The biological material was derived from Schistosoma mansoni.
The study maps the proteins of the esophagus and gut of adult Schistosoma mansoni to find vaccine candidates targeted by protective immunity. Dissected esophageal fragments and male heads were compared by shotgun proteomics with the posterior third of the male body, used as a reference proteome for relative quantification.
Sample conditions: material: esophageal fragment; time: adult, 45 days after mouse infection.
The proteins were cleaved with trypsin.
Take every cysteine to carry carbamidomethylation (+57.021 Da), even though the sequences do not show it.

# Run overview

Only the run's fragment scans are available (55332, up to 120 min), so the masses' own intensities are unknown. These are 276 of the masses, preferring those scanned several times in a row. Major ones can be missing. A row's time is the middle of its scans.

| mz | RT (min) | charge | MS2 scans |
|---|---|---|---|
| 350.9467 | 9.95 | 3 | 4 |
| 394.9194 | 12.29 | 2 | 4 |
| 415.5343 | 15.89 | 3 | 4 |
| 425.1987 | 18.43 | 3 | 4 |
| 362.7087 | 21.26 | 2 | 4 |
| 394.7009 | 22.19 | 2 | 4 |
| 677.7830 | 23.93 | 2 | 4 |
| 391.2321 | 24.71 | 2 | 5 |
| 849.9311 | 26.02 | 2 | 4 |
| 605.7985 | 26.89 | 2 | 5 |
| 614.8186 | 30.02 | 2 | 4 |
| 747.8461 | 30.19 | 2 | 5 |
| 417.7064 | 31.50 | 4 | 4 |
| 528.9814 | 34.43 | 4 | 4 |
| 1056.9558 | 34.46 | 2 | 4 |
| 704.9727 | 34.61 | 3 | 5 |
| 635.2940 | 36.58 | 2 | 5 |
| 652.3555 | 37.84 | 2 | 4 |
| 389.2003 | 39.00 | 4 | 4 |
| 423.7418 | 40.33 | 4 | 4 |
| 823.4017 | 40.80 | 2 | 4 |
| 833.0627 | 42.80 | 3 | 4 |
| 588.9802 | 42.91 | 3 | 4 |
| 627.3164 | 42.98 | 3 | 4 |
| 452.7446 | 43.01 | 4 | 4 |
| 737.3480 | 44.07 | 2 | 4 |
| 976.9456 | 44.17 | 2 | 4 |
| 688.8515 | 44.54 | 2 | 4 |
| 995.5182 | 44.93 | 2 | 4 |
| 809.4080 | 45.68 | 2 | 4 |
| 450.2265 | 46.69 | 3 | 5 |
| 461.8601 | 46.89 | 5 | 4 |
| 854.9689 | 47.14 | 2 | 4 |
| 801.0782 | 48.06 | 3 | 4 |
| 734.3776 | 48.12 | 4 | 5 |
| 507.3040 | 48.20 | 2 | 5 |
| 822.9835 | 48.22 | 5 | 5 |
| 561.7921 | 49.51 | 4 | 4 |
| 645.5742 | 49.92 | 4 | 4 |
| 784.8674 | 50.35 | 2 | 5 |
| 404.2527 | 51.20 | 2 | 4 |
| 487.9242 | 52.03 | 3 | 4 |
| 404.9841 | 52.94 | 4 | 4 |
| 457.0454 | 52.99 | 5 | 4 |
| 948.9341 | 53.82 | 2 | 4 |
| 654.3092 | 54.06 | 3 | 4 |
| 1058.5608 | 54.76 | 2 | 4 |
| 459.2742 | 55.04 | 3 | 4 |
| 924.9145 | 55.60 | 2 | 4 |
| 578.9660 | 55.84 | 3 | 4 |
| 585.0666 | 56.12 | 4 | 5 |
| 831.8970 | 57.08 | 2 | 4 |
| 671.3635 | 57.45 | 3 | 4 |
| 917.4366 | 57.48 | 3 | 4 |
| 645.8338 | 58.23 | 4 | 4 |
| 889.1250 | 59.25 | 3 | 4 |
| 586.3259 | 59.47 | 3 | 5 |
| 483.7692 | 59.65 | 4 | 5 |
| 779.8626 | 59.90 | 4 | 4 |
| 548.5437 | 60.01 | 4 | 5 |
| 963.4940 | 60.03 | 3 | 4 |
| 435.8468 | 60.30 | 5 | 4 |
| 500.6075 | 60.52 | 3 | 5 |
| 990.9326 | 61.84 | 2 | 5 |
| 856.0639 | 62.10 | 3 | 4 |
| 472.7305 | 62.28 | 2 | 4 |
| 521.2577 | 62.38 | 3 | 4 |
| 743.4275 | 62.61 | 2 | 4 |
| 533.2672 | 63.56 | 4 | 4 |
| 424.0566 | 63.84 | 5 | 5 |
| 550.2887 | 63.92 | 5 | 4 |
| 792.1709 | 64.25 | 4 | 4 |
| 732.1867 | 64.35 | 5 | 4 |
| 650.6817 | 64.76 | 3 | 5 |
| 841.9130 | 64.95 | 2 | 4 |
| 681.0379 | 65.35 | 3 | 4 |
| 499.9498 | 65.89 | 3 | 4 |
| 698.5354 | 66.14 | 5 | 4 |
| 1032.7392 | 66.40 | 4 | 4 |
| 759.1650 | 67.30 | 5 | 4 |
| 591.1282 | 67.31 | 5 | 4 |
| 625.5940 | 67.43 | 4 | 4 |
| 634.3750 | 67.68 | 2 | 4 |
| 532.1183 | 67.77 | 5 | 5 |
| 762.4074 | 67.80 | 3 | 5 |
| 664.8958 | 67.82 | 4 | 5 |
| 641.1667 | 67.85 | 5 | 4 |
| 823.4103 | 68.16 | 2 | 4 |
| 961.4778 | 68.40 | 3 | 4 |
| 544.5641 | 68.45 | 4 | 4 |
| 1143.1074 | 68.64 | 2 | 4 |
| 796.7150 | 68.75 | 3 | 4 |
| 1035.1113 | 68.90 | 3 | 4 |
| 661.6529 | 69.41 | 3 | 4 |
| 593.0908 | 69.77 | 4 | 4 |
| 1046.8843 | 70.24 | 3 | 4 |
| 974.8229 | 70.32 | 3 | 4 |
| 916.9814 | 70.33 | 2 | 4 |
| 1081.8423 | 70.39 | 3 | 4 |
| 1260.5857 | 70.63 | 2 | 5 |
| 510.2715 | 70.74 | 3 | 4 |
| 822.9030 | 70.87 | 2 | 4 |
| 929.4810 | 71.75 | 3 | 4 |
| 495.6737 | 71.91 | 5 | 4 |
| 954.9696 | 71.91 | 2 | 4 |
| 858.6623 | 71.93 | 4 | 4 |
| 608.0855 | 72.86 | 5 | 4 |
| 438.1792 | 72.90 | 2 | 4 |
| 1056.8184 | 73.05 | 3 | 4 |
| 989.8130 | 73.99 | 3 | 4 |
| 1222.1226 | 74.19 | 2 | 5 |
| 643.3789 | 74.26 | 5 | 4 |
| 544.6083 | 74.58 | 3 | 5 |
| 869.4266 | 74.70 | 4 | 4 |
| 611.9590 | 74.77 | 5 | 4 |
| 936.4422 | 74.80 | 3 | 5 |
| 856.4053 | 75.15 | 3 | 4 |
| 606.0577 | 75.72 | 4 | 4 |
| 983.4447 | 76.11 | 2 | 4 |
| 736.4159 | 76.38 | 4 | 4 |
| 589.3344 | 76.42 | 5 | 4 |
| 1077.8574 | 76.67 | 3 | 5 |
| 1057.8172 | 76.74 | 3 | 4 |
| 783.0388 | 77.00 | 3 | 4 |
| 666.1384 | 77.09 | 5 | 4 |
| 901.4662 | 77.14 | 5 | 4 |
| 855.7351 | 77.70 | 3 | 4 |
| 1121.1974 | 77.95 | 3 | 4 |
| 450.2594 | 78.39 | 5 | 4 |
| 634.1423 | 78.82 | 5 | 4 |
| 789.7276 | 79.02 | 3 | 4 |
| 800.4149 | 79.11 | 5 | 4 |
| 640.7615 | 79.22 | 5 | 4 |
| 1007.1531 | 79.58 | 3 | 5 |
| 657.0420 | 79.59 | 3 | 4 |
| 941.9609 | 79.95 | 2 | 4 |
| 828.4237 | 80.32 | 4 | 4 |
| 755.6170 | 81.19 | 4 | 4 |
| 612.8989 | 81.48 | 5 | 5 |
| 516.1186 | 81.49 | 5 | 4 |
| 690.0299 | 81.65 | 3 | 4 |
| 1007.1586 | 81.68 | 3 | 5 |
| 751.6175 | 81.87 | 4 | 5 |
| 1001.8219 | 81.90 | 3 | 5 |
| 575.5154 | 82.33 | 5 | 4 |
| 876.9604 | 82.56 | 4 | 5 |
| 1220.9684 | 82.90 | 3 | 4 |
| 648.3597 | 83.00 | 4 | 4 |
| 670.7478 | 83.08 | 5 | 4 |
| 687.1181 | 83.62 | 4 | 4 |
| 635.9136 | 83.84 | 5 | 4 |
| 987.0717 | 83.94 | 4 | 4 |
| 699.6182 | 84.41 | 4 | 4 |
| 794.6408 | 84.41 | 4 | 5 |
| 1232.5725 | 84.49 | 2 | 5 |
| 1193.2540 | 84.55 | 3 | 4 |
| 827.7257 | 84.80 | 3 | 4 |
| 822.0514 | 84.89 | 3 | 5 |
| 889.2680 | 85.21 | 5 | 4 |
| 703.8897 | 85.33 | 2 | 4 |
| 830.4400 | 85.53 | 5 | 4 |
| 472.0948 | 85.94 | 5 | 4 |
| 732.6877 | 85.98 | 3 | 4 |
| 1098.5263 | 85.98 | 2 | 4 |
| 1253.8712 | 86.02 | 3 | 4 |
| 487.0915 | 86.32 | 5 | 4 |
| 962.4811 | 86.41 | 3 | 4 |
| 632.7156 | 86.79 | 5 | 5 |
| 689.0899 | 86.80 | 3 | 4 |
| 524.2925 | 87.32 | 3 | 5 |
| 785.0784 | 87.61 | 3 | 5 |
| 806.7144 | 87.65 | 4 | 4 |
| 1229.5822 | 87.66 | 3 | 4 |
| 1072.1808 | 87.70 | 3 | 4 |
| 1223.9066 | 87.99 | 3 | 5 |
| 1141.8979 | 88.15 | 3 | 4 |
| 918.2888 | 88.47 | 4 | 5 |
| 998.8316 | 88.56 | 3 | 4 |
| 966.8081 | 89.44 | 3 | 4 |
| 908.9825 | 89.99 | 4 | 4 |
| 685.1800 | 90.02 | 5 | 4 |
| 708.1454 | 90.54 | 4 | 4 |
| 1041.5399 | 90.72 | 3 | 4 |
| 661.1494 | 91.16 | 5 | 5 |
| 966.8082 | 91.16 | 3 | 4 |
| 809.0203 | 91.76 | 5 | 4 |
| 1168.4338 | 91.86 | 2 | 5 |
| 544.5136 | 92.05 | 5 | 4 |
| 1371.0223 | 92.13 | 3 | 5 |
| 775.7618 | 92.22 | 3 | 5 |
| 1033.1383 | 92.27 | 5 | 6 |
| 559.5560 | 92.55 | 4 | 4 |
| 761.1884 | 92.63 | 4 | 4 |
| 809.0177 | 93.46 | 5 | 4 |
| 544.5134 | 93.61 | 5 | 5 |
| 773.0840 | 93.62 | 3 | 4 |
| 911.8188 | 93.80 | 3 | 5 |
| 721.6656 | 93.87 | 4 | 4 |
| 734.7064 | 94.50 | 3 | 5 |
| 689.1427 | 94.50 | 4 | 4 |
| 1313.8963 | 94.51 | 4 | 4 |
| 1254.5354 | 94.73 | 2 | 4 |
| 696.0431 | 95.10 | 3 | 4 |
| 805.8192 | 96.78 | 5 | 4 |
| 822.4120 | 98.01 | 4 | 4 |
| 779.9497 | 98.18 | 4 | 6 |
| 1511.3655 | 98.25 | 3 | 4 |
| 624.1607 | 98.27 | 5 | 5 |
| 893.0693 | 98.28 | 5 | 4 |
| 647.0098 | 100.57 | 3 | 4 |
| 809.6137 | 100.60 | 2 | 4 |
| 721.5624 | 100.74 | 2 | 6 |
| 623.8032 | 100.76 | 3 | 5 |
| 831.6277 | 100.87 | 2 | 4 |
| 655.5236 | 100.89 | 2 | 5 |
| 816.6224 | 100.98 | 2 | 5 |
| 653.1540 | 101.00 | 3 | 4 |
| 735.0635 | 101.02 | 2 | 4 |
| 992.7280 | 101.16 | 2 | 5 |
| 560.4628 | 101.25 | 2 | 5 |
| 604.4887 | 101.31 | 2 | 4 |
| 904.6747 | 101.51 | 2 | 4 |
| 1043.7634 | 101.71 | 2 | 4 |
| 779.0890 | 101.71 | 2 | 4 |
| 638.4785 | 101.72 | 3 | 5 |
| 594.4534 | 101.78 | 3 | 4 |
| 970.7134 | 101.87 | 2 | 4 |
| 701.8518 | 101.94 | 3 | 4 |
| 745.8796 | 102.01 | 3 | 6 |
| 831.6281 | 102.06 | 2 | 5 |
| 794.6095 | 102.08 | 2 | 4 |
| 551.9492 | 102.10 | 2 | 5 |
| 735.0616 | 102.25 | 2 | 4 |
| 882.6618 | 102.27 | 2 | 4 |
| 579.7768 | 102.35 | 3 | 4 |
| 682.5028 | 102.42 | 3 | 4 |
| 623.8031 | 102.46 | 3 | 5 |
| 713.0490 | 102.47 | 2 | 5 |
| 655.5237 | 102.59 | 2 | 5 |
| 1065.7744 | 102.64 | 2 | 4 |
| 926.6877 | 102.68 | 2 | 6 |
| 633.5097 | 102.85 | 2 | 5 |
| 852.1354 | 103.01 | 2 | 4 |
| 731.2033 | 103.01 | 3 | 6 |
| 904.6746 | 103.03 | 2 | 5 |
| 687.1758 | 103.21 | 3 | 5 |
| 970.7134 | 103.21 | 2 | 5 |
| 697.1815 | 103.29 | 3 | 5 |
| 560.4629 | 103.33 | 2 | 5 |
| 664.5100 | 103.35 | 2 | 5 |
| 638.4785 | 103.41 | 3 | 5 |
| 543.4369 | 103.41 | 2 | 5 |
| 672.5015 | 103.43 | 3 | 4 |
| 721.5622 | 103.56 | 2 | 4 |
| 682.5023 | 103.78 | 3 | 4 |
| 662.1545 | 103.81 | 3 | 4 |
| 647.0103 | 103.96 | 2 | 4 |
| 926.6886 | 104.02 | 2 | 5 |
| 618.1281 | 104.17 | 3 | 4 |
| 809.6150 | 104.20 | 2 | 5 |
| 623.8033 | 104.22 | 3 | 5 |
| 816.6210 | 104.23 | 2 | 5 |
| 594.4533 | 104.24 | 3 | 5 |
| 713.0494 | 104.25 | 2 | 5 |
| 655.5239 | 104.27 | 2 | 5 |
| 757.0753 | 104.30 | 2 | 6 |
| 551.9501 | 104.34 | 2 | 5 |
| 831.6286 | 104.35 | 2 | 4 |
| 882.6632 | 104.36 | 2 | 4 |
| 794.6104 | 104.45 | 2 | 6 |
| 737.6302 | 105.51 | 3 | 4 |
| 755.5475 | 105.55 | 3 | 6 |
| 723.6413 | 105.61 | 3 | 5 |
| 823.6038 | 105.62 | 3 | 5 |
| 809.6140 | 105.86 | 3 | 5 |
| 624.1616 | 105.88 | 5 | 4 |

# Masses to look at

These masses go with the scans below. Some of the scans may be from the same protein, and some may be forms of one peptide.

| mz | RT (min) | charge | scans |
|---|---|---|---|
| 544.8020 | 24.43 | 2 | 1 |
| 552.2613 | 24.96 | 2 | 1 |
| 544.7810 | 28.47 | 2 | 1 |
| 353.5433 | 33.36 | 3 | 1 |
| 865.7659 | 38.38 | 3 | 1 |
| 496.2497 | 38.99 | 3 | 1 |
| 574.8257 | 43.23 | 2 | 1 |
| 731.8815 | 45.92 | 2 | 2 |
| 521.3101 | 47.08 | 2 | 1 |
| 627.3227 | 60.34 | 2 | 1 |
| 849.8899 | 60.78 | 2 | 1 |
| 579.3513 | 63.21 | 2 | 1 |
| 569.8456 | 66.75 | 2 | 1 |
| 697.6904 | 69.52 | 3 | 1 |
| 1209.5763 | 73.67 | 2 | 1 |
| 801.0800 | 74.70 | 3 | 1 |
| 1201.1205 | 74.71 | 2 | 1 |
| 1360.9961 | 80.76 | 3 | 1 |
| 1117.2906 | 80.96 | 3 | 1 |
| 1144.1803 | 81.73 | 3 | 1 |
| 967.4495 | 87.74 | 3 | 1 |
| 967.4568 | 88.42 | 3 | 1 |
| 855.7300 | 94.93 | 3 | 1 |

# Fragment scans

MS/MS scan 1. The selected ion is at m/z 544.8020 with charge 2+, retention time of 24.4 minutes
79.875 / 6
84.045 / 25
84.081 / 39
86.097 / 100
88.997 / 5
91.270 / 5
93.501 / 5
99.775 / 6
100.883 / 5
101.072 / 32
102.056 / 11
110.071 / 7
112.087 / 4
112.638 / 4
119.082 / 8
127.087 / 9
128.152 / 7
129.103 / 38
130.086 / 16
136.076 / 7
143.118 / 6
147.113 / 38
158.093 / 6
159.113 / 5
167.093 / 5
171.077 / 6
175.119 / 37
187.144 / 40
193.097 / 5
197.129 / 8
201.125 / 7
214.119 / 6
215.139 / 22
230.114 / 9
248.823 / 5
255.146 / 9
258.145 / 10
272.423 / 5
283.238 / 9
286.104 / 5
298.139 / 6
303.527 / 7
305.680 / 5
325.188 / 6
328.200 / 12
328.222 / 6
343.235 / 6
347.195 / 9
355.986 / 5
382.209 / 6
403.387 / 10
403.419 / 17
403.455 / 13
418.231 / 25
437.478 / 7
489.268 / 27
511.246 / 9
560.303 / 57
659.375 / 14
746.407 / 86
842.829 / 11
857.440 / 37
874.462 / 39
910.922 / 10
Peptide: LTQSVAAAAEK (99%)
Protein: Translational activator gcn1-related (A0A3Q0KMA0)
Labelled peaks:
147.11	y1
347.20	y3
418.23	y4
489.27	y5
560.30	y6
659.38	y7
746.41	y8
874.46	y9
215.14	b2
129.10	y1-18
130.09	y1-17
258.15	y2-18
857.44	y9-17
197.13	b2-18
325.19	b3-18
187.14	a2
214.12	internal AAA
230.11	internal TQ
84.05	immonium E-18
84.08	immonium K-17
86.10	immonium L/I
101.07	immonium Q
102.06	immonium E

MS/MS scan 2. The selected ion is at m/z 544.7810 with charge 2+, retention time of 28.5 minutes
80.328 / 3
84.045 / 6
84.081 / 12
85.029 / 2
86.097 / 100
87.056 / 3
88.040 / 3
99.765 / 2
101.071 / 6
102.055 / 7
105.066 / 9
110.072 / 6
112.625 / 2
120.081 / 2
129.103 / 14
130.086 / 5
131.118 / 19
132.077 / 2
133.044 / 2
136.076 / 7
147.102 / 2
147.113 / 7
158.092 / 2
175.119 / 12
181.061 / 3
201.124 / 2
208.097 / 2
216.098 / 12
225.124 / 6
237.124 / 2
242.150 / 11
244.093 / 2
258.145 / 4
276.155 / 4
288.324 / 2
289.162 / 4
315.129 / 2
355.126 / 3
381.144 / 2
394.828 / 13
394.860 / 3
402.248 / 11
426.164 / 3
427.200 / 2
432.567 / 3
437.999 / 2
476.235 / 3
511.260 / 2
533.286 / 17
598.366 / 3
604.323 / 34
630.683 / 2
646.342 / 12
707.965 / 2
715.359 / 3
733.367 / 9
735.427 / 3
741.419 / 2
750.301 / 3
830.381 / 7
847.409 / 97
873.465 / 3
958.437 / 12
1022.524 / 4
Peptide: IQNEAMLNR (99%)
Protein: Robl_LC7 domain-containing protein (G4LWW9)
Labelled peaks:
175.12	y1
289.16	y2
402.25	y3
533.29	y4
604.32	y5
733.37	y6
847.41	y7
242.15	b2
158.09	y1-17
715.36	y6-18
830.38	y7-17
958.44	y8-17
225.12	b2-17
216.10	internal NE-28
244.09	internal NE
315.13	internal NEA
84.05	immonium E-18
86.10	immonium L/I
87.06	immonium N
101.07	immonium Q
102.06	immonium E

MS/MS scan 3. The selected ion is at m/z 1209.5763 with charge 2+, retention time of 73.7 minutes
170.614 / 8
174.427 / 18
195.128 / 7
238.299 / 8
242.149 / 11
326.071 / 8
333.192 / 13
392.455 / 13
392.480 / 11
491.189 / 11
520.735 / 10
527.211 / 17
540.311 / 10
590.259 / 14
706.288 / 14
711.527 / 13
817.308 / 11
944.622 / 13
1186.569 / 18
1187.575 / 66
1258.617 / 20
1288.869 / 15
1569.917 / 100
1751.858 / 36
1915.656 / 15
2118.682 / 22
Peptide: DFNNVDEILTAPEGQDEVVWK (60%); else none of these (40%)
Protein: Mps one binder kinase activator-like 3 (Mob1 homolog 3) (Mob3) (A0A3Q0KK46), if the peptide is right
Labelled peaks:
333.19	y2
1186.57	y10
491.19	b4
590.26	b5
817.31	b7-17

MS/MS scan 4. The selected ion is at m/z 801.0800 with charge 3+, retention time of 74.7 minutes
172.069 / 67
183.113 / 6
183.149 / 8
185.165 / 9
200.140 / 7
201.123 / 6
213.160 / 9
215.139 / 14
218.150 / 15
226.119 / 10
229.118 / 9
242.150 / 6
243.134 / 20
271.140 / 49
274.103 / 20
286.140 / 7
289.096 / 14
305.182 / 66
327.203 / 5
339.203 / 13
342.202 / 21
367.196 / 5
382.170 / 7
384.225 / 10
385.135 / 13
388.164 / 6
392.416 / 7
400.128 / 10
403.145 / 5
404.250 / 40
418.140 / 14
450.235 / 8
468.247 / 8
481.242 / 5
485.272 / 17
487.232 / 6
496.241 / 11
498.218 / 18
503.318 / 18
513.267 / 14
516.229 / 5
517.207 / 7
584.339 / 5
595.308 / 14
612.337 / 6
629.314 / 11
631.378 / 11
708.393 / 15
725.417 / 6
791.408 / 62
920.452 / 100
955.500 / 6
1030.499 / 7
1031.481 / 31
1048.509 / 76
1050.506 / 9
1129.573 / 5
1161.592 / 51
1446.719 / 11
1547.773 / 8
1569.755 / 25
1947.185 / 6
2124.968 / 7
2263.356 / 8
Peptide: GNVLEVLETGDILQECQVVSAK (99%)
Protein: Basement membrane-specific heparan sulfate proteoglycan core protein (A0A5K4FGK9)
Labelled peaks:
218.15	y2
305.18	y3
404.25	y4
503.32	y5
631.38	y6
791.41	y7
920.45	y8
1048.51	y9
1161.59	y10
1446.72	y13
1547.77	y14
172.07	b2
271.14	b3
384.23	b4
513.27	b5
612.34	b6
725.42	b7
955.50	b9
200.14	y2-18
201.12	y2-17
1030.50	y9-18
1031.48	y9-17
367.20	b4-17
496.24	b5-17
595.31	b6-17
708.39	b7-17
485.27	a5
584.34	a6
185.17	internal VL-28
213.16	internal VL
215.14	internal LE-28
229.12	internal EV
242.15	internal LQ
243.13	internal LE
274.10	internal TGD
286.14	internal GDI
289.10	internal CQ
327.20	internal NVL
342.20	internal VLE
388.16	internal CQV
400.13	internal QEC-18
403.15	internal ETGD
418.14	internal QEC
487.23	internal CQVV
517.21	internal ECQV

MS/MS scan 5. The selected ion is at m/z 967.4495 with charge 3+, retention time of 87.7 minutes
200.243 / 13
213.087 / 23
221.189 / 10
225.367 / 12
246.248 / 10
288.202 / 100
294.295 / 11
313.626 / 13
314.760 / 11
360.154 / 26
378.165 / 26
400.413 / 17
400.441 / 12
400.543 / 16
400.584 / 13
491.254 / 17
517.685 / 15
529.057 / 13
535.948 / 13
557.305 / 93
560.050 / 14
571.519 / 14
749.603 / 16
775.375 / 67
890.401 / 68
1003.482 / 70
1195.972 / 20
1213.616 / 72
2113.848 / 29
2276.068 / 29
Peptide: ETFIYQWLDTEM(+15.99)NPILDSMGPDLR (90%)
Protein: Basement membrane-specific heparan sulfate proteoglycan core protein (A0A5K4FGK9)
Labelled peaks:
288.20	y2
557.31	y5
775.38	y7
890.40	y8
1003.48	y9
1213.62	y11
378.17	b3
491.25	b4
213.09	b2-18
360.15	b3-18

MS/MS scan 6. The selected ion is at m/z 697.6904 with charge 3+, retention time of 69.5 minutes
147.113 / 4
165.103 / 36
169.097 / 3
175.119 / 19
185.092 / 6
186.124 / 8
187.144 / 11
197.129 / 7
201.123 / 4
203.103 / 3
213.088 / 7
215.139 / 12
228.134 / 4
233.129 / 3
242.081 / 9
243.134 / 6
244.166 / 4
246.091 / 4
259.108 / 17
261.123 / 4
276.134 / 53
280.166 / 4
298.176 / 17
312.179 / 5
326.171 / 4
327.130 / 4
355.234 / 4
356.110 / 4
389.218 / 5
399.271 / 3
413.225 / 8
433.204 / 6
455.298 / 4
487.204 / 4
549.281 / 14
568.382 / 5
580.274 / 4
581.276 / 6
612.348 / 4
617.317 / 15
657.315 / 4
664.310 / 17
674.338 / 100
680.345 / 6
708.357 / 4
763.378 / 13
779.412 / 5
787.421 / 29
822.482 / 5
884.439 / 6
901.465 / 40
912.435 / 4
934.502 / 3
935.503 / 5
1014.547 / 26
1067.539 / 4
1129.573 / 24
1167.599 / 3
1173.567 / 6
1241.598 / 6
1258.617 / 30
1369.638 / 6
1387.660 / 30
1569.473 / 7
Peptide: FQITTLEEDLNIGGFTHR (99%)
Protein: Basement membrane-specific heparan sulfate proteoglycan core protein (A0A5K4FGK9)
Labelled peaks:
175.12	y1
312.18	y2
413.23	y3
617.32	y5
674.34	y6
787.42	y7
901.47	y8
1014.55	y9
1129.57	y10
1258.62	y11
1387.66	y12
276.13	b2
389.22	b3
657.32	y6-17
884.44	y8-17
1241.60	y11-17
1369.64	y12-18
259.11	b2-17
1173.57	b10-17
185.09	internal TT-18
187.14	internal IT-28
197.13	internal IT-18
203.10	internal TT
215.14	internal IT
228.13	internal LN
243.13	internal LE
487.20	internal LEED

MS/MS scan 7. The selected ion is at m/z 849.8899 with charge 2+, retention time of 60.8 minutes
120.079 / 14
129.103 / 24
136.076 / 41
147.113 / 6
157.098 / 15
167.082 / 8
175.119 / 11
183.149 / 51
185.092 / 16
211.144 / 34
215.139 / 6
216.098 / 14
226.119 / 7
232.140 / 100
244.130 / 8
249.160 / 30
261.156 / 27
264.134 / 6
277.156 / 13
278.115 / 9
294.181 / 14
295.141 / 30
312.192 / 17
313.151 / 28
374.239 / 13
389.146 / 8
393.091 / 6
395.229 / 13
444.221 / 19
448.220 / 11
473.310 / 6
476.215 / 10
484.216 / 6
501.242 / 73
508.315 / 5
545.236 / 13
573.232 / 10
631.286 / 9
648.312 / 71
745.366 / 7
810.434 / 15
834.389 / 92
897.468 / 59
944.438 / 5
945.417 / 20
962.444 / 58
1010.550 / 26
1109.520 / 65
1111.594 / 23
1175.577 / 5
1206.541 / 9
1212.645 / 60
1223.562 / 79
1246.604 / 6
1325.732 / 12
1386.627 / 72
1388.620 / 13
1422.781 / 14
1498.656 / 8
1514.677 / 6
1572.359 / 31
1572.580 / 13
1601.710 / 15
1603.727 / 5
Peptide: PSQYNFQWFGPDGR (99%)
Protein: Basement membrane-specific heparan sulfate proteoglycan core protein (A0A5K4FGK9)
Labelled peaks:
175.12	y1
232.14	y2
444.22	y4
501.24	y5
648.31	y6
834.39	y7
962.44	y8
1109.52	y9
1223.56	y10
1386.63	y11
1514.68	y12
1601.71	y13
185.09	b2
313.15	b3
476.22	b4
484.22	y5-17
631.29	y6-17
944.44	y8-18
945.42	y8-17
1206.54	y10-17
167.08	b2-18
295.14	b3-18
573.23	b5-17
157.10	a2
448.22	a4
216.10	internal SQ
278.12	internal YN
120.08	immonium F
136.08	immonium Y

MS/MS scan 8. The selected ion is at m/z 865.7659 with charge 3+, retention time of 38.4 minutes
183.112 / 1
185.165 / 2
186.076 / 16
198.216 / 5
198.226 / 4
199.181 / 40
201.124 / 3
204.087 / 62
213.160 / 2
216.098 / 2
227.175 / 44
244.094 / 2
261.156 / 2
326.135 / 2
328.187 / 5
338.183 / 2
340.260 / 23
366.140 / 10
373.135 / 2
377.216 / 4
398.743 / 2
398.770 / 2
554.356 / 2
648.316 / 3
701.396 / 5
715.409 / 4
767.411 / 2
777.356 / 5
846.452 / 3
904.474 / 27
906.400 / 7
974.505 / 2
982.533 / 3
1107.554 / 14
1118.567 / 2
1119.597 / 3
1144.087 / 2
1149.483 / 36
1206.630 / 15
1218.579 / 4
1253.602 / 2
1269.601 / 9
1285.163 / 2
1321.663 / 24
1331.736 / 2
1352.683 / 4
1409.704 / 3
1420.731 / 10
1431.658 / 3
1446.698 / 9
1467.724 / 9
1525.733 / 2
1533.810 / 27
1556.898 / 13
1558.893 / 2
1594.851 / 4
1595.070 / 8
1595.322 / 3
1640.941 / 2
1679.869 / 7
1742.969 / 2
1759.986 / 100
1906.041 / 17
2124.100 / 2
Peptide: IILVDSSKPN(+1038.38)LTTR (90%)
Protein: Basement membrane-specific heparan sulfate proteoglycan core protein (A0A5K4FGK9)
Labelled peaks:
377.22	y3
701.40	y6
227.18	b2
340.26	b3
554.36	b5
199.18	a2
186.08	HexNAc-H2O
204.09	HexNAc
366.14	HexHexNAc
1144.09	Y4^2
1556.90	Y0
1759.99	Y1
1906.04	Y1+Fuc
185.17	internal LV-28
213.16	internal LV
328.19	internal LVD

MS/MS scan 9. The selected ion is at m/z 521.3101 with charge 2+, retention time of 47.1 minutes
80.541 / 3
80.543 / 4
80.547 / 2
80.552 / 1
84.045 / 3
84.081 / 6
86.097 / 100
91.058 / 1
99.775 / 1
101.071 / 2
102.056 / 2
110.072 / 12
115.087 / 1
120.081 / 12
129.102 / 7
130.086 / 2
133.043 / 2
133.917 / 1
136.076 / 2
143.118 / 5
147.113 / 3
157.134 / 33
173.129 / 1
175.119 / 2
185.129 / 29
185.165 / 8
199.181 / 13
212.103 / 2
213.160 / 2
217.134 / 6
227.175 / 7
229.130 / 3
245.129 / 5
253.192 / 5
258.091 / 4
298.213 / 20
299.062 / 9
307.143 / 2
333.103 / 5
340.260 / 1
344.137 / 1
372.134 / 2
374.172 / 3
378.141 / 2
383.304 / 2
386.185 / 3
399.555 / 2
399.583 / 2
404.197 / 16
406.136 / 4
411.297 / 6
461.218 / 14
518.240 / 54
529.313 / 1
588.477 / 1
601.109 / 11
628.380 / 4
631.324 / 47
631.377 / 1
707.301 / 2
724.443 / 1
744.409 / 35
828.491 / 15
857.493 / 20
Peptide: AIILIGGPCK (99%)
Protein: Putative mannose-1-phosphate guanyltransferase (G4V8W3)
Labelled peaks:
147.11	y1
307.14	y2
404.20	y3
461.22	y4
518.24	y5
631.32	y6
744.41	y7
857.49	y8
185.13	b2
298.21	b3
411.30	b4
129.10	y1-18
130.09	y1-17
386.19	y3-18
157.13	a2
383.30	a4
199.18	internal II-28
212.10	internal GGP
227.18	internal II
258.09	internal PC
340.26	internal IIL
372.13	internal GGPC
84.08	immonium K-17
86.10	immonium L/I
133.04	immonium C(cam)

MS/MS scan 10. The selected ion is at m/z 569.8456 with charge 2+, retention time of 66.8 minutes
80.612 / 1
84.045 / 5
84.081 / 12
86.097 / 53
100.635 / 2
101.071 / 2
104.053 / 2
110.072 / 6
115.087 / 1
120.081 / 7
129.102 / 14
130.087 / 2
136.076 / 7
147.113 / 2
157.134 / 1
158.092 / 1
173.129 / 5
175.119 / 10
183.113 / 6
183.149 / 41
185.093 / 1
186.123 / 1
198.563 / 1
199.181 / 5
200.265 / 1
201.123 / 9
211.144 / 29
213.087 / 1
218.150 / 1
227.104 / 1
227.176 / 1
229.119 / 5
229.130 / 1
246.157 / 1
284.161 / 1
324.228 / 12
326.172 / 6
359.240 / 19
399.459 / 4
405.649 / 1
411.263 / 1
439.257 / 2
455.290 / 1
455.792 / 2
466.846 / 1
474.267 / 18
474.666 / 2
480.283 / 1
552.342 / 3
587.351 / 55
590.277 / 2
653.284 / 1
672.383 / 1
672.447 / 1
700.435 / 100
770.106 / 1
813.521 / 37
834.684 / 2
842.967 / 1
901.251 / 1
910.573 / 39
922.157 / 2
Peptide: LDPLLIDLAR (99%)
Protein: Translational activator gcn1-related (A0A3Q0KMA0)
Labelled peaks:
175.12	y1
246.16	y2
359.24	y3
474.27	y4
587.35	y5
700.44	y6
813.52	y7
910.57	y8
455.79	y8^2
229.12	b2
326.17	b3
439.26	b4
552.34	b5
158.09	y1-17
229.13	y2-17
201.12	a2
411.26	a4
183.15	internal PL-28
185.09	internal DP-28
199.18	internal LL-28
211.14	internal PL
213.09	internal DP
227.18	internal LL
324.23	internal PLL
455.29	internal LLID
86.10	immonium L/I

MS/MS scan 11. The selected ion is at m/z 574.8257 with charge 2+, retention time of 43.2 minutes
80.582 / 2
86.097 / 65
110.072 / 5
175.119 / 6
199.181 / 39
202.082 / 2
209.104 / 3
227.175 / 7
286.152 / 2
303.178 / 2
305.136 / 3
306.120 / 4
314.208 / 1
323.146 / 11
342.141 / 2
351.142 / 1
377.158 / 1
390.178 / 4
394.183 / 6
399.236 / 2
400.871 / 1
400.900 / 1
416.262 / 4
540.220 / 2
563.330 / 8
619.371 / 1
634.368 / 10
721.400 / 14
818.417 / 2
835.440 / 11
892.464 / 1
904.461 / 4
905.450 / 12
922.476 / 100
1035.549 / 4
Peptide: LISNSAFLQR (99%)
Protein: Basement membrane-specific heparan sulfate proteoglycan core protein (A0A5K4FGK9)
Labelled peaks:
175.12	y1
303.18	y2
416.26	y3
563.33	y4
634.37	y5
721.40	y6
835.44	y7
922.48	y8
1035.55	y9
227.18	b2
314.21	b3
286.15	y2-17
399.24	y3-17
818.42	y7-17
904.46	y8-18
905.45	y8-17
199.18	a2
202.08	internal SN
86.10	immonium L/I

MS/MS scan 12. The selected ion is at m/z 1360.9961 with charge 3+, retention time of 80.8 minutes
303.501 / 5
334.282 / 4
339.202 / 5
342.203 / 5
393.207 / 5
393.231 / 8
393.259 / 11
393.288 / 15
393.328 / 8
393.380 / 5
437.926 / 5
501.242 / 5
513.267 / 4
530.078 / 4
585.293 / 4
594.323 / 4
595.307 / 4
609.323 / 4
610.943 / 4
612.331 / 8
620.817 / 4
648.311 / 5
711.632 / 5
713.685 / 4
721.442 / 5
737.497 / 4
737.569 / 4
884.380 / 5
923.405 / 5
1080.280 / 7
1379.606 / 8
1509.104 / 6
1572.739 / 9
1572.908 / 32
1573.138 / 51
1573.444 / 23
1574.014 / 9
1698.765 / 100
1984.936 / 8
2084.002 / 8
Compared with scan 4, the neutral mass is about 1679.75 Da heavier. Shared peaks include scan 4's b5 and b6. Shifted by that mass: that scan's y3 to 1984.94 (y17 here), y4 to 2084.00 (y18 here).
Peptide: GNVLEVLETGDILQECQVVSAKPSQYNFQWFGPDGR (60%); else none of these (40%)
Protein: Basement membrane-specific heparan sulfate proteoglycan core protein (A0A5K4FGK9), if the peptide is right
Labelled peaks:
501.24	y5
648.31	y6
1698.77	y14
1984.94	y17
2084.00	y18
513.27	b5
612.33	b6
594.32	b6-18
595.31	b6-17
342.20	internal VLE

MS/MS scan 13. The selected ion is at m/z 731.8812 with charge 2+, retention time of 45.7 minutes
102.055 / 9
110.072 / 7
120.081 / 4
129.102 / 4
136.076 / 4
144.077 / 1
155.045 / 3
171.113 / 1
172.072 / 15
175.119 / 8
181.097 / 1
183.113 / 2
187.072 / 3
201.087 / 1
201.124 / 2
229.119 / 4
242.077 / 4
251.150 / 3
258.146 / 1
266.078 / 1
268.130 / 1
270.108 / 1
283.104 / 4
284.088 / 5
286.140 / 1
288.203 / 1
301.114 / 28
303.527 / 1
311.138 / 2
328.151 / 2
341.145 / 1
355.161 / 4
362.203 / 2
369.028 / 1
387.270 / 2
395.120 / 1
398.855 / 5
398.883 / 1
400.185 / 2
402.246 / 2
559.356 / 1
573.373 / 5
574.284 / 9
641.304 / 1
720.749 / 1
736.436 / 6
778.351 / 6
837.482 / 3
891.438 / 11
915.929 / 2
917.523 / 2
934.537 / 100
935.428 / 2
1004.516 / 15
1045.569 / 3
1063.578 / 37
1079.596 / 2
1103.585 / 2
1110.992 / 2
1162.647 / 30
Peptide: NGEVEPTYSVVIR (99%)
Protein: Basement membrane-specific heparan sulfate proteoglycan core protein (A0A5K4FGK9)
Labelled peaks:
175.12	y1
288.20	y2
387.27	y3
573.37	y5
736.44	y6
837.48	y7
934.54	y8
1063.58	y9
1162.65	y10
172.07	b2
301.11	b3
400.19	b4
1045.57	y9-18
155.05	b2-17
283.10	b3-18
284.09	b3-17
144.08	a2
187.07	internal GE
201.12	internal EV-28
229.12	internal EV
268.13	internal GEV-18
286.14	internal GEV
328.15	internal EPT
102.06	immonium E
136.08	immonium Y

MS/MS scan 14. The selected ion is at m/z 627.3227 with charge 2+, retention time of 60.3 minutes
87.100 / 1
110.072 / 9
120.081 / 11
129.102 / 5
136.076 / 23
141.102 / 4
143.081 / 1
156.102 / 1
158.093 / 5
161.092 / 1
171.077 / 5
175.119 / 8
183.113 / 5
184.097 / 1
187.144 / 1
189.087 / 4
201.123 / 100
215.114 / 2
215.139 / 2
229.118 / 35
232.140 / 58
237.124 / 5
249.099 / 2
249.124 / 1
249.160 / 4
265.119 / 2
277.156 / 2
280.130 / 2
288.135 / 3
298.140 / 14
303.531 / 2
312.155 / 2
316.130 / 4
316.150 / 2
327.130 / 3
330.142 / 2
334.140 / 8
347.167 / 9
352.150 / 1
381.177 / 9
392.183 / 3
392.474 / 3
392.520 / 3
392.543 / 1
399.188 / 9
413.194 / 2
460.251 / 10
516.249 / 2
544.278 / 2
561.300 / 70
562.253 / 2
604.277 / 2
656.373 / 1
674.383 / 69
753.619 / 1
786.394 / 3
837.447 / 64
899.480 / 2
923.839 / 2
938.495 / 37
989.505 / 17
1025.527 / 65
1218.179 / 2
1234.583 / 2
Peptide: DLSTYITLDGR (99%)
Protein: Basement membrane-specific heparan sulfate proteoglycan core protein (A0A5K4FGK9)
Labelled peaks:
175.12	y1
232.14	y2
347.17	y3
460.25	y4
561.30	y5
674.38	y6
837.45	y7
938.50	y8
1025.53	y9
229.12	b2
316.15	b3
158.09	y1-17
215.11	y2-17
330.14	y3-17
544.28	y5-17
656.37	y6-18
298.14	b3-18
399.19	b4-18
562.25	b5-18
201.12	a2
161.09	internal ST-28
171.08	internal ST-18
187.14	internal IT-28
189.09	internal ST
215.14	internal IT
237.12	internal TY-28
249.16	internal YI-28
265.12	internal TY
277.16	internal YI
334.14	internal STY-18
352.15	internal STY
136.08	immonium Y

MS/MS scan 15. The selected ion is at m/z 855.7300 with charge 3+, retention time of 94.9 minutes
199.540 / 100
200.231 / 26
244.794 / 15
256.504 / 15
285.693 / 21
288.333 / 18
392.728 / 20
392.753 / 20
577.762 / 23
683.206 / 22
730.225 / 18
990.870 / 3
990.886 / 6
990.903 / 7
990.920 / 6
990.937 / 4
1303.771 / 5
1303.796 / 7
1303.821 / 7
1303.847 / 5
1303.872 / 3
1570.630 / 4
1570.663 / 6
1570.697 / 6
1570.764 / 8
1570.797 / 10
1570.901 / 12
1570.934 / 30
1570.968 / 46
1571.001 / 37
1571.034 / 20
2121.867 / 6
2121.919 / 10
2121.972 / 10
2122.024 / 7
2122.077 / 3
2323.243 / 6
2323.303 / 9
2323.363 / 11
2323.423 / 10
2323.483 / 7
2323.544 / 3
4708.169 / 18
Peptide: not identified

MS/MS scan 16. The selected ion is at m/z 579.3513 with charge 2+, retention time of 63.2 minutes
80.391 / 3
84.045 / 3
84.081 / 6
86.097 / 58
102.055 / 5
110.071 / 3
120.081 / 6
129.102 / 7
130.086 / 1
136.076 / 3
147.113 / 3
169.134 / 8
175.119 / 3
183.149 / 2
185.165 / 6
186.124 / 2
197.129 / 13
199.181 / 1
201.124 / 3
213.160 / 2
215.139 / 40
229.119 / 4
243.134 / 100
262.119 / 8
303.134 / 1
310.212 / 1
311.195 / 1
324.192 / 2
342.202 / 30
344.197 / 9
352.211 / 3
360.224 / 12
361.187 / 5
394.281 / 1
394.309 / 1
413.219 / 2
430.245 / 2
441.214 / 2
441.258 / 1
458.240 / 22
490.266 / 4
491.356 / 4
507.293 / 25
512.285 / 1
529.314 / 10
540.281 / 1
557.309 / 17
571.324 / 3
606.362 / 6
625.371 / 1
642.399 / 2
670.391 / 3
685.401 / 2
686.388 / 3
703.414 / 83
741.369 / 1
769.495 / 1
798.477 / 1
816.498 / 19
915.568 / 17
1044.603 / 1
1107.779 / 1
Peptide: LEVLPVFNVK (99%)
Protein: Putative mannose-1-phosphate guanyltransferase (G4V8W3)
Labelled peaks:
147.11	y1
360.22	y3
507.29	y4
606.36	y5
703.41	y6
352.21	y6^2
816.50	y7
915.57	y8
1044.60	y9
243.13	b2
342.20	b3
798.48	b7
129.10	y1-18
130.09	y1-17
490.27	y4-17
686.39	y6-17
324.19	b3-18
215.14	a2
169.13	internal PV-28
185.17	internal VL-28
197.13	internal PV
201.12	internal EV-28
213.16	internal VL
229.12	internal EV
262.12	internal FN
310.21	internal VLP
344.20	internal PVF
361.19	internal VFN
458.24	internal PVFN
557.31	internal PVFNV
84.05	immonium E-18
84.08	immonium K-17
86.10	immonium L/I
102.06	immonium E
120.08	immonium F

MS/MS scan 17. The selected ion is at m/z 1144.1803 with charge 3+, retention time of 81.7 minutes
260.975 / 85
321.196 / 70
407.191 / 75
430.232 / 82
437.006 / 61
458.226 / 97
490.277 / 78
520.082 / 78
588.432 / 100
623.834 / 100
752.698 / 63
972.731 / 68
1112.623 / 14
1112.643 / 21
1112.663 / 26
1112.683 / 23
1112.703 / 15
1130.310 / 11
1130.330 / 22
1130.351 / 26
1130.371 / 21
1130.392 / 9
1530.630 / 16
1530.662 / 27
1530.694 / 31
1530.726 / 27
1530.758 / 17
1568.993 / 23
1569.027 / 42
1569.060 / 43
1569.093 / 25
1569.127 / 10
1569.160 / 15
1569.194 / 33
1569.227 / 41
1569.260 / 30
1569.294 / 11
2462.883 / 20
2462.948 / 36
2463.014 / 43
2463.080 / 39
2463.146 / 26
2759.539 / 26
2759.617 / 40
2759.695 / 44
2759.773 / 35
Peptide: no reliable match

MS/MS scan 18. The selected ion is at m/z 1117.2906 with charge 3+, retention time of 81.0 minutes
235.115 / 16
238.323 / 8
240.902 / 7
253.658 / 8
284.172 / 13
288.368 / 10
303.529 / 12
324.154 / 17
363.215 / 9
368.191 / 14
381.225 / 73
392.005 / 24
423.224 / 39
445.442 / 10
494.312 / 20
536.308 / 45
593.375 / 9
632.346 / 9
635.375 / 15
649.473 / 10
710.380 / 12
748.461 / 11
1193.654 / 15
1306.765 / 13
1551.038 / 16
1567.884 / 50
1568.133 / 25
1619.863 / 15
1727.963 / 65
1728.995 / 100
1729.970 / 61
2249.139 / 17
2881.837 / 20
Peptide: GQLNPSITVIGSNVEIPPEVIVLNCIVLPHK (60%); else none of these (40%)
Protein: Putative mannose-1-phosphate guanyltransferase (G4V8W3), if the peptide is right
Labelled peaks:
284.17	y2
381.23	y3
494.31	y4
593.38	y5
1727.96	y15
710.38	b7
363.22	y3-18
324.15	internal PPE
423.22	internal PPEV
536.31	internal PPEVI
635.38	internal PPEVIV

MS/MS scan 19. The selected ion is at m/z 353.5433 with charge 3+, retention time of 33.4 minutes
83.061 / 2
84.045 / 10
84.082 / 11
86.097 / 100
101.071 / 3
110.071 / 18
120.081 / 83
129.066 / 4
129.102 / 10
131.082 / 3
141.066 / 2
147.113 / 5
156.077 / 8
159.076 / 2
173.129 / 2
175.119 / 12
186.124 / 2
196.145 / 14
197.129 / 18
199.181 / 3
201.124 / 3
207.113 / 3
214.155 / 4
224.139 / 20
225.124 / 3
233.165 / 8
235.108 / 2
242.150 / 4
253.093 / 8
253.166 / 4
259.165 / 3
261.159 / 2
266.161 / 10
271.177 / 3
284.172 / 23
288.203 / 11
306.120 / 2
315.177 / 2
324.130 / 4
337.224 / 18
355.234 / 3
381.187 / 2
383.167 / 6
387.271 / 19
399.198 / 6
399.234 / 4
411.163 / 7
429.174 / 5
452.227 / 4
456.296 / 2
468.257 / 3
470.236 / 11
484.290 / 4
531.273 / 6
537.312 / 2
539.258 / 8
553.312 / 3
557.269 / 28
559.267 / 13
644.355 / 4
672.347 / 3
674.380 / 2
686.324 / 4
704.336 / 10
Peptide: LRECIVLR (98%)
Protein: Putative mannose-1-phosphate guanyltransferase (G4V8W3)
Labelled peaks:
175.12	y1
288.20	y2
387.27	y3
399.23	b3
559.27	b4
672.35	b5
271.18	y2-17
253.17	b2-17
531.27	a4
644.36	a5
84.05	immonium E-18
86.10	immonium L/I
Apparently also in the isolation window: QLLFSADHK (3+, m/z 353.53): y1 147.11, b2 242.15, y2 284.17, b3 355.23, y3 399.20, y4 470.24, y5 557.27, y6 704.34

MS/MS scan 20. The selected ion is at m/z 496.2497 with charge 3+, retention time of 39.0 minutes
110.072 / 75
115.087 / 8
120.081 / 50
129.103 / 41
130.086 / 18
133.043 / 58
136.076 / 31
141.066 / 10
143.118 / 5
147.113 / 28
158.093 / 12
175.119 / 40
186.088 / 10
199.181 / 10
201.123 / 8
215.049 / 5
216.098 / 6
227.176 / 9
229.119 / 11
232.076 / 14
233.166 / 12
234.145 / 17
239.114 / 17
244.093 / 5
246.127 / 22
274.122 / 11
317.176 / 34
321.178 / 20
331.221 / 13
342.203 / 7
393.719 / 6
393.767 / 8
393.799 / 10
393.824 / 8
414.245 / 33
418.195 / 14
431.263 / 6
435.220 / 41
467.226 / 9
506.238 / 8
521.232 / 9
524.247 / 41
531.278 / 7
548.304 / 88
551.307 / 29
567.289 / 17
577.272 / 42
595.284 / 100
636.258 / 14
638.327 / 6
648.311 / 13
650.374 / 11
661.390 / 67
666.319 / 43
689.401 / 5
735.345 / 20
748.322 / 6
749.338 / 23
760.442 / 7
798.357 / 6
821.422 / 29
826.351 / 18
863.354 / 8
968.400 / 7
Peptide: HTLDGAACLLNSSK (99%)
Protein: Mps one binder kinase activator-like 3 (Mob1 homolog 3) (Mob3) (A0A3Q0KK46)
Labelled peaks:
147.11	y1
234.15	y2
321.18	y3
435.22	y4
548.30	y5
661.39	y6
821.42	y7
239.11	b2
467.23	b4
524.25	b5
595.28	b6
666.32	b7
826.35	b8
129.10	y1-18
130.09	y1-17
418.20	y4-17
531.28	y5-17
506.24	b5-18
577.27	b6-18
648.31	b7-18
567.29	a6
638.33	a7
798.36	a8
199.18	internal LL-28
201.12	internal LD-28
227.18	internal LL
229.12	internal LD
232.08	internal AC
244.09	internal DGA
246.13	internal CL-28
274.12	internal CL
110.07	immonium H
133.04	immonium C(cam)

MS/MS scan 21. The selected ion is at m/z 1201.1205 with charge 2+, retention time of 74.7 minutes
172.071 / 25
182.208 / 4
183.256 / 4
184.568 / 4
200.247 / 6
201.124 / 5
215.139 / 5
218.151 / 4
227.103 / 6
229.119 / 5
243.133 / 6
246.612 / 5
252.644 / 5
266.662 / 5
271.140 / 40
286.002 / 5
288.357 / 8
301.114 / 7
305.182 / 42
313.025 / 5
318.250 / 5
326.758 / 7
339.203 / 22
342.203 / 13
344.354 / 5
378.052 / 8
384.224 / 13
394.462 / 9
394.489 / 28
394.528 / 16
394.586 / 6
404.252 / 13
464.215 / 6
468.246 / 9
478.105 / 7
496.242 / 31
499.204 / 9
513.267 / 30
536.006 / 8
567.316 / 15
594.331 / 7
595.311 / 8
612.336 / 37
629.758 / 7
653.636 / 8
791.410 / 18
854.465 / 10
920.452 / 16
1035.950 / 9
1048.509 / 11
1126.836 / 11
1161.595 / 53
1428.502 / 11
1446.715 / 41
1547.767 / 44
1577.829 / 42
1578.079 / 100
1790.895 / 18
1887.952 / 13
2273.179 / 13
The same neutral mass as scan 4, in a different charge state and at about the same time. The peaks in common include that scan's y3, y4, y7, y8, y9, y10, y13 and y14.
Peptide: GNVLEVLETGDILQECQVVSAK (99%)
Protein: Basement membrane-specific heparan sulfate proteoglycan core protein (A0A5K4FGK9)
Labelled peaks:
218.15	y2
305.18	y3
404.25	y4
791.41	y7
920.45	y8
1048.51	y9
1161.60	y10
1446.72	y13
1547.77	y14
172.07	b2
271.14	b3
384.22	b4
513.27	b5
612.34	b6
854.47	b8
201.12	y2-17
496.24	b5-17
594.33	b6-18
595.31	b6-17
215.14	internal LE-28
229.12	internal EV
243.13	internal LE
342.20	internal VLE

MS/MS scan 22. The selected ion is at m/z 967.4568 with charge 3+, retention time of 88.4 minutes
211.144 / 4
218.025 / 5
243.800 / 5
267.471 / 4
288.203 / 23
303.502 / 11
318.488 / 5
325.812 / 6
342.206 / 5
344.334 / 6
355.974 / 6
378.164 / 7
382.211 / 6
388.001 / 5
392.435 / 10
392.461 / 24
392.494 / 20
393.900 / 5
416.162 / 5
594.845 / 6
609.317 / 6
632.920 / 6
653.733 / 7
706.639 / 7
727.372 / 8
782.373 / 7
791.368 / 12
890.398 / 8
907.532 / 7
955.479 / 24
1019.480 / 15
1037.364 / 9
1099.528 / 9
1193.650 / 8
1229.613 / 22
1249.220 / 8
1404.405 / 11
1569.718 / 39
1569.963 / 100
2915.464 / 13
Peptide: ETFIYQWLDTEMNPILDSM(+15.99)GPDLR (90%)
Protein: Basement membrane-specific heparan sulfate proteoglycan core protein (A0A5K4FGK9)
Labelled peaks:
288.20	y2
791.37	y7
1019.48	y9
1229.61	y11
378.16	b3
782.37	b6
727.37	y7-64
955.48	y9-64

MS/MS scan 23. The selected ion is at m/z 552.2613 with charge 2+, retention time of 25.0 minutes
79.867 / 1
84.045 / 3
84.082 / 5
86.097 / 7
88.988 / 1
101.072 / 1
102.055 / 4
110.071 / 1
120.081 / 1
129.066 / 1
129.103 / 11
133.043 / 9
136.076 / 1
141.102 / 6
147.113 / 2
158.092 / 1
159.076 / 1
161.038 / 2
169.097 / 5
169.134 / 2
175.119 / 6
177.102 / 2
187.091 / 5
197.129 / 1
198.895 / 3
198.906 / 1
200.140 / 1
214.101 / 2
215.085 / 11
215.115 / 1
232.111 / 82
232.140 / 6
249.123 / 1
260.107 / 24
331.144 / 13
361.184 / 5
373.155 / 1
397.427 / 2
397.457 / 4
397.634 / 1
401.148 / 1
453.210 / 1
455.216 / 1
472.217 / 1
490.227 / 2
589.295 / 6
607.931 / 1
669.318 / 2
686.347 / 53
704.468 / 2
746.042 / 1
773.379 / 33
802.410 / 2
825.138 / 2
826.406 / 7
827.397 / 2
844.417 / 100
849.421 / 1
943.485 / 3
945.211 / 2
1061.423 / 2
Peptide: CVASPVEEGR (99%)
Protein: Basement membrane-specific heparan sulfate proteoglycan core protein (A0A5K4FGK9)
Labelled peaks:
175.12	y1
232.14	y2
361.18	y3
490.23	y4
589.30	y5
686.35	y6
773.38	y7
844.42	y8
943.49	y9
260.11	b2
331.14	b3
158.09	y1-17
215.12	y2-17
472.22	y4-18
669.32	y6-17
826.41	y8-18
827.40	y8-17
133.04	a1
232.11	a2
159.08	internal AS
169.13	internal PV-28
197.13	internal PV
455.22	internal PVEE
84.05	immonium E-18
102.06	immonium E

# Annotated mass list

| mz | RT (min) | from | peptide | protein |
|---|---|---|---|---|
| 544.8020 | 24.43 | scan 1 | LTQSVAAAAEK | Translational activator gcn1-related (A0A3Q0KMA0) |
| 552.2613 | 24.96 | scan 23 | CVASPVEEGR | Basement membrane-specific heparan sulfate proteoglycan core protein (A0A5K4FGK9) |
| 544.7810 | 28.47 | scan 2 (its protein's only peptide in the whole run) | IQNEAMLNR | Robl_LC7 domain-containing protein (G4LWW9) (rests on one peptide) |
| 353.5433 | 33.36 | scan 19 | LRECIVLR | Putative mannose-1-phosphate guanyltransferase (G4V8W3) |
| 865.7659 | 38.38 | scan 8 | IILVDSSKPN(+1038.38)LTTR | Basement membrane-specific heparan sulfate proteoglycan core protein (A0A5K4FGK9) |
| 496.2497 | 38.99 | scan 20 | HTLDGAACLLNSSK | Mps one binder kinase activator-like 3 (Mob1 homolog 3) (Mob3) (A0A3Q0KK46) |
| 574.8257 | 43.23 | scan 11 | LISNSAFLQR | Basement membrane-specific heparan sulfate proteoglycan core protein (A0A5K4FGK9) |
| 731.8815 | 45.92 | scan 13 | NGEVEPTYSVVIR | Basement membrane-specific heparan sulfate proteoglycan core protein (A0A5K4FGK9) |
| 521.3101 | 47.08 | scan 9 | AIILIGGPCK | Putative mannose-1-phosphate guanyltransferase (G4V8W3) |
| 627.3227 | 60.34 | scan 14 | DLSTYITLDGR | Basement membrane-specific heparan sulfate proteoglycan core protein (A0A5K4FGK9) |
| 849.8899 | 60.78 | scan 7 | PSQYNFQWFGPDGR | Basement membrane-specific heparan sulfate proteoglycan core protein (A0A5K4FGK9) |
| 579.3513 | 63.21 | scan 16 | LEVLPVFNVK | Putative mannose-1-phosphate guanyltransferase (G4V8W3) |
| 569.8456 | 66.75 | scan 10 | LDPLLIDLAR | Translational activator gcn1-related (A0A3Q0KMA0) |
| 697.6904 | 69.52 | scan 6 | FQITTLEEDLNIGGFTHR | Basement membrane-specific heparan sulfate proteoglycan core protein (A0A5K4FGK9) |
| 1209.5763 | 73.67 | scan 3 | DFNNVDEILTAPEGQDEVVWK (uncertain) | Mps one binder kinase activator-like 3 (Mob1 homolog 3) (Mob3) (A0A3Q0KK46), if the peptide is right |
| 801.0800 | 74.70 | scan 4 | GNVLEVLETGDILQECQVVSAK | Basement membrane-specific heparan sulfate proteoglycan core protein (A0A5K4FGK9) |
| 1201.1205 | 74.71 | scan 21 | GNVLEVLETGDILQECQVVSAK | Basement membrane-specific heparan sulfate proteoglycan core protein (A0A5K4FGK9) |
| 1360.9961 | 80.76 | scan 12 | GNVLEVLETGDILQECQVVSAKPSQYNFQWFGPDGR (uncertain) | Basement membrane-specific heparan sulfate proteoglycan core protein (A0A5K4FGK9), if the peptide is right |
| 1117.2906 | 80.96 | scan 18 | GQLNPSITVIGSNVEIPPEVIVLNCIVLPHK (uncertain) | Putative mannose-1-phosphate guanyltransferase (G4V8W3), if the peptide is right |
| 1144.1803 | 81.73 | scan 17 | unknown | - |
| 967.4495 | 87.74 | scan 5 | ETFIYQWLDTEM(+15.99)NPILDSMGPDLR | Basement membrane-specific heparan sulfate proteoglycan core protein (A0A5K4FGK9) |
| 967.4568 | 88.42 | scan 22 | ETFIYQWLDTEMNPILDSM(+15.99)GPDLR | Basement membrane-specific heparan sulfate proteoglycan core protein (A0A5K4FGK9) |
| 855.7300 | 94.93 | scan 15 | unknown | - |

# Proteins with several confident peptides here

- Scans 1 and 10: 2 peptides of Translational activator gcn1-related (A0A3Q0KMA0). These scans cover residues 1399-1409 and 2907-2916 of its 3310 residues.
- Scans 4, 5, 6, 7, 8, 11, 13, 14, 21, 22 and 23: 9 peptides of Basement membrane-specific heparan sulfate proteoglycan core protein (A0A5K4FGK9). These scans cover residues 204-249, 263-272, 294-311, 313-350 and 376-399 of its 2371 residues. Scan 12 may belong here too.
- Scans 9, 16 and 19: 3 peptides of Putative mannose-1-phosphate guanyltransferase (G4V8W3). These scans cover residues 17-26, 359-366 and 409-418 of its 461 residues. Scan 18 may belong here too.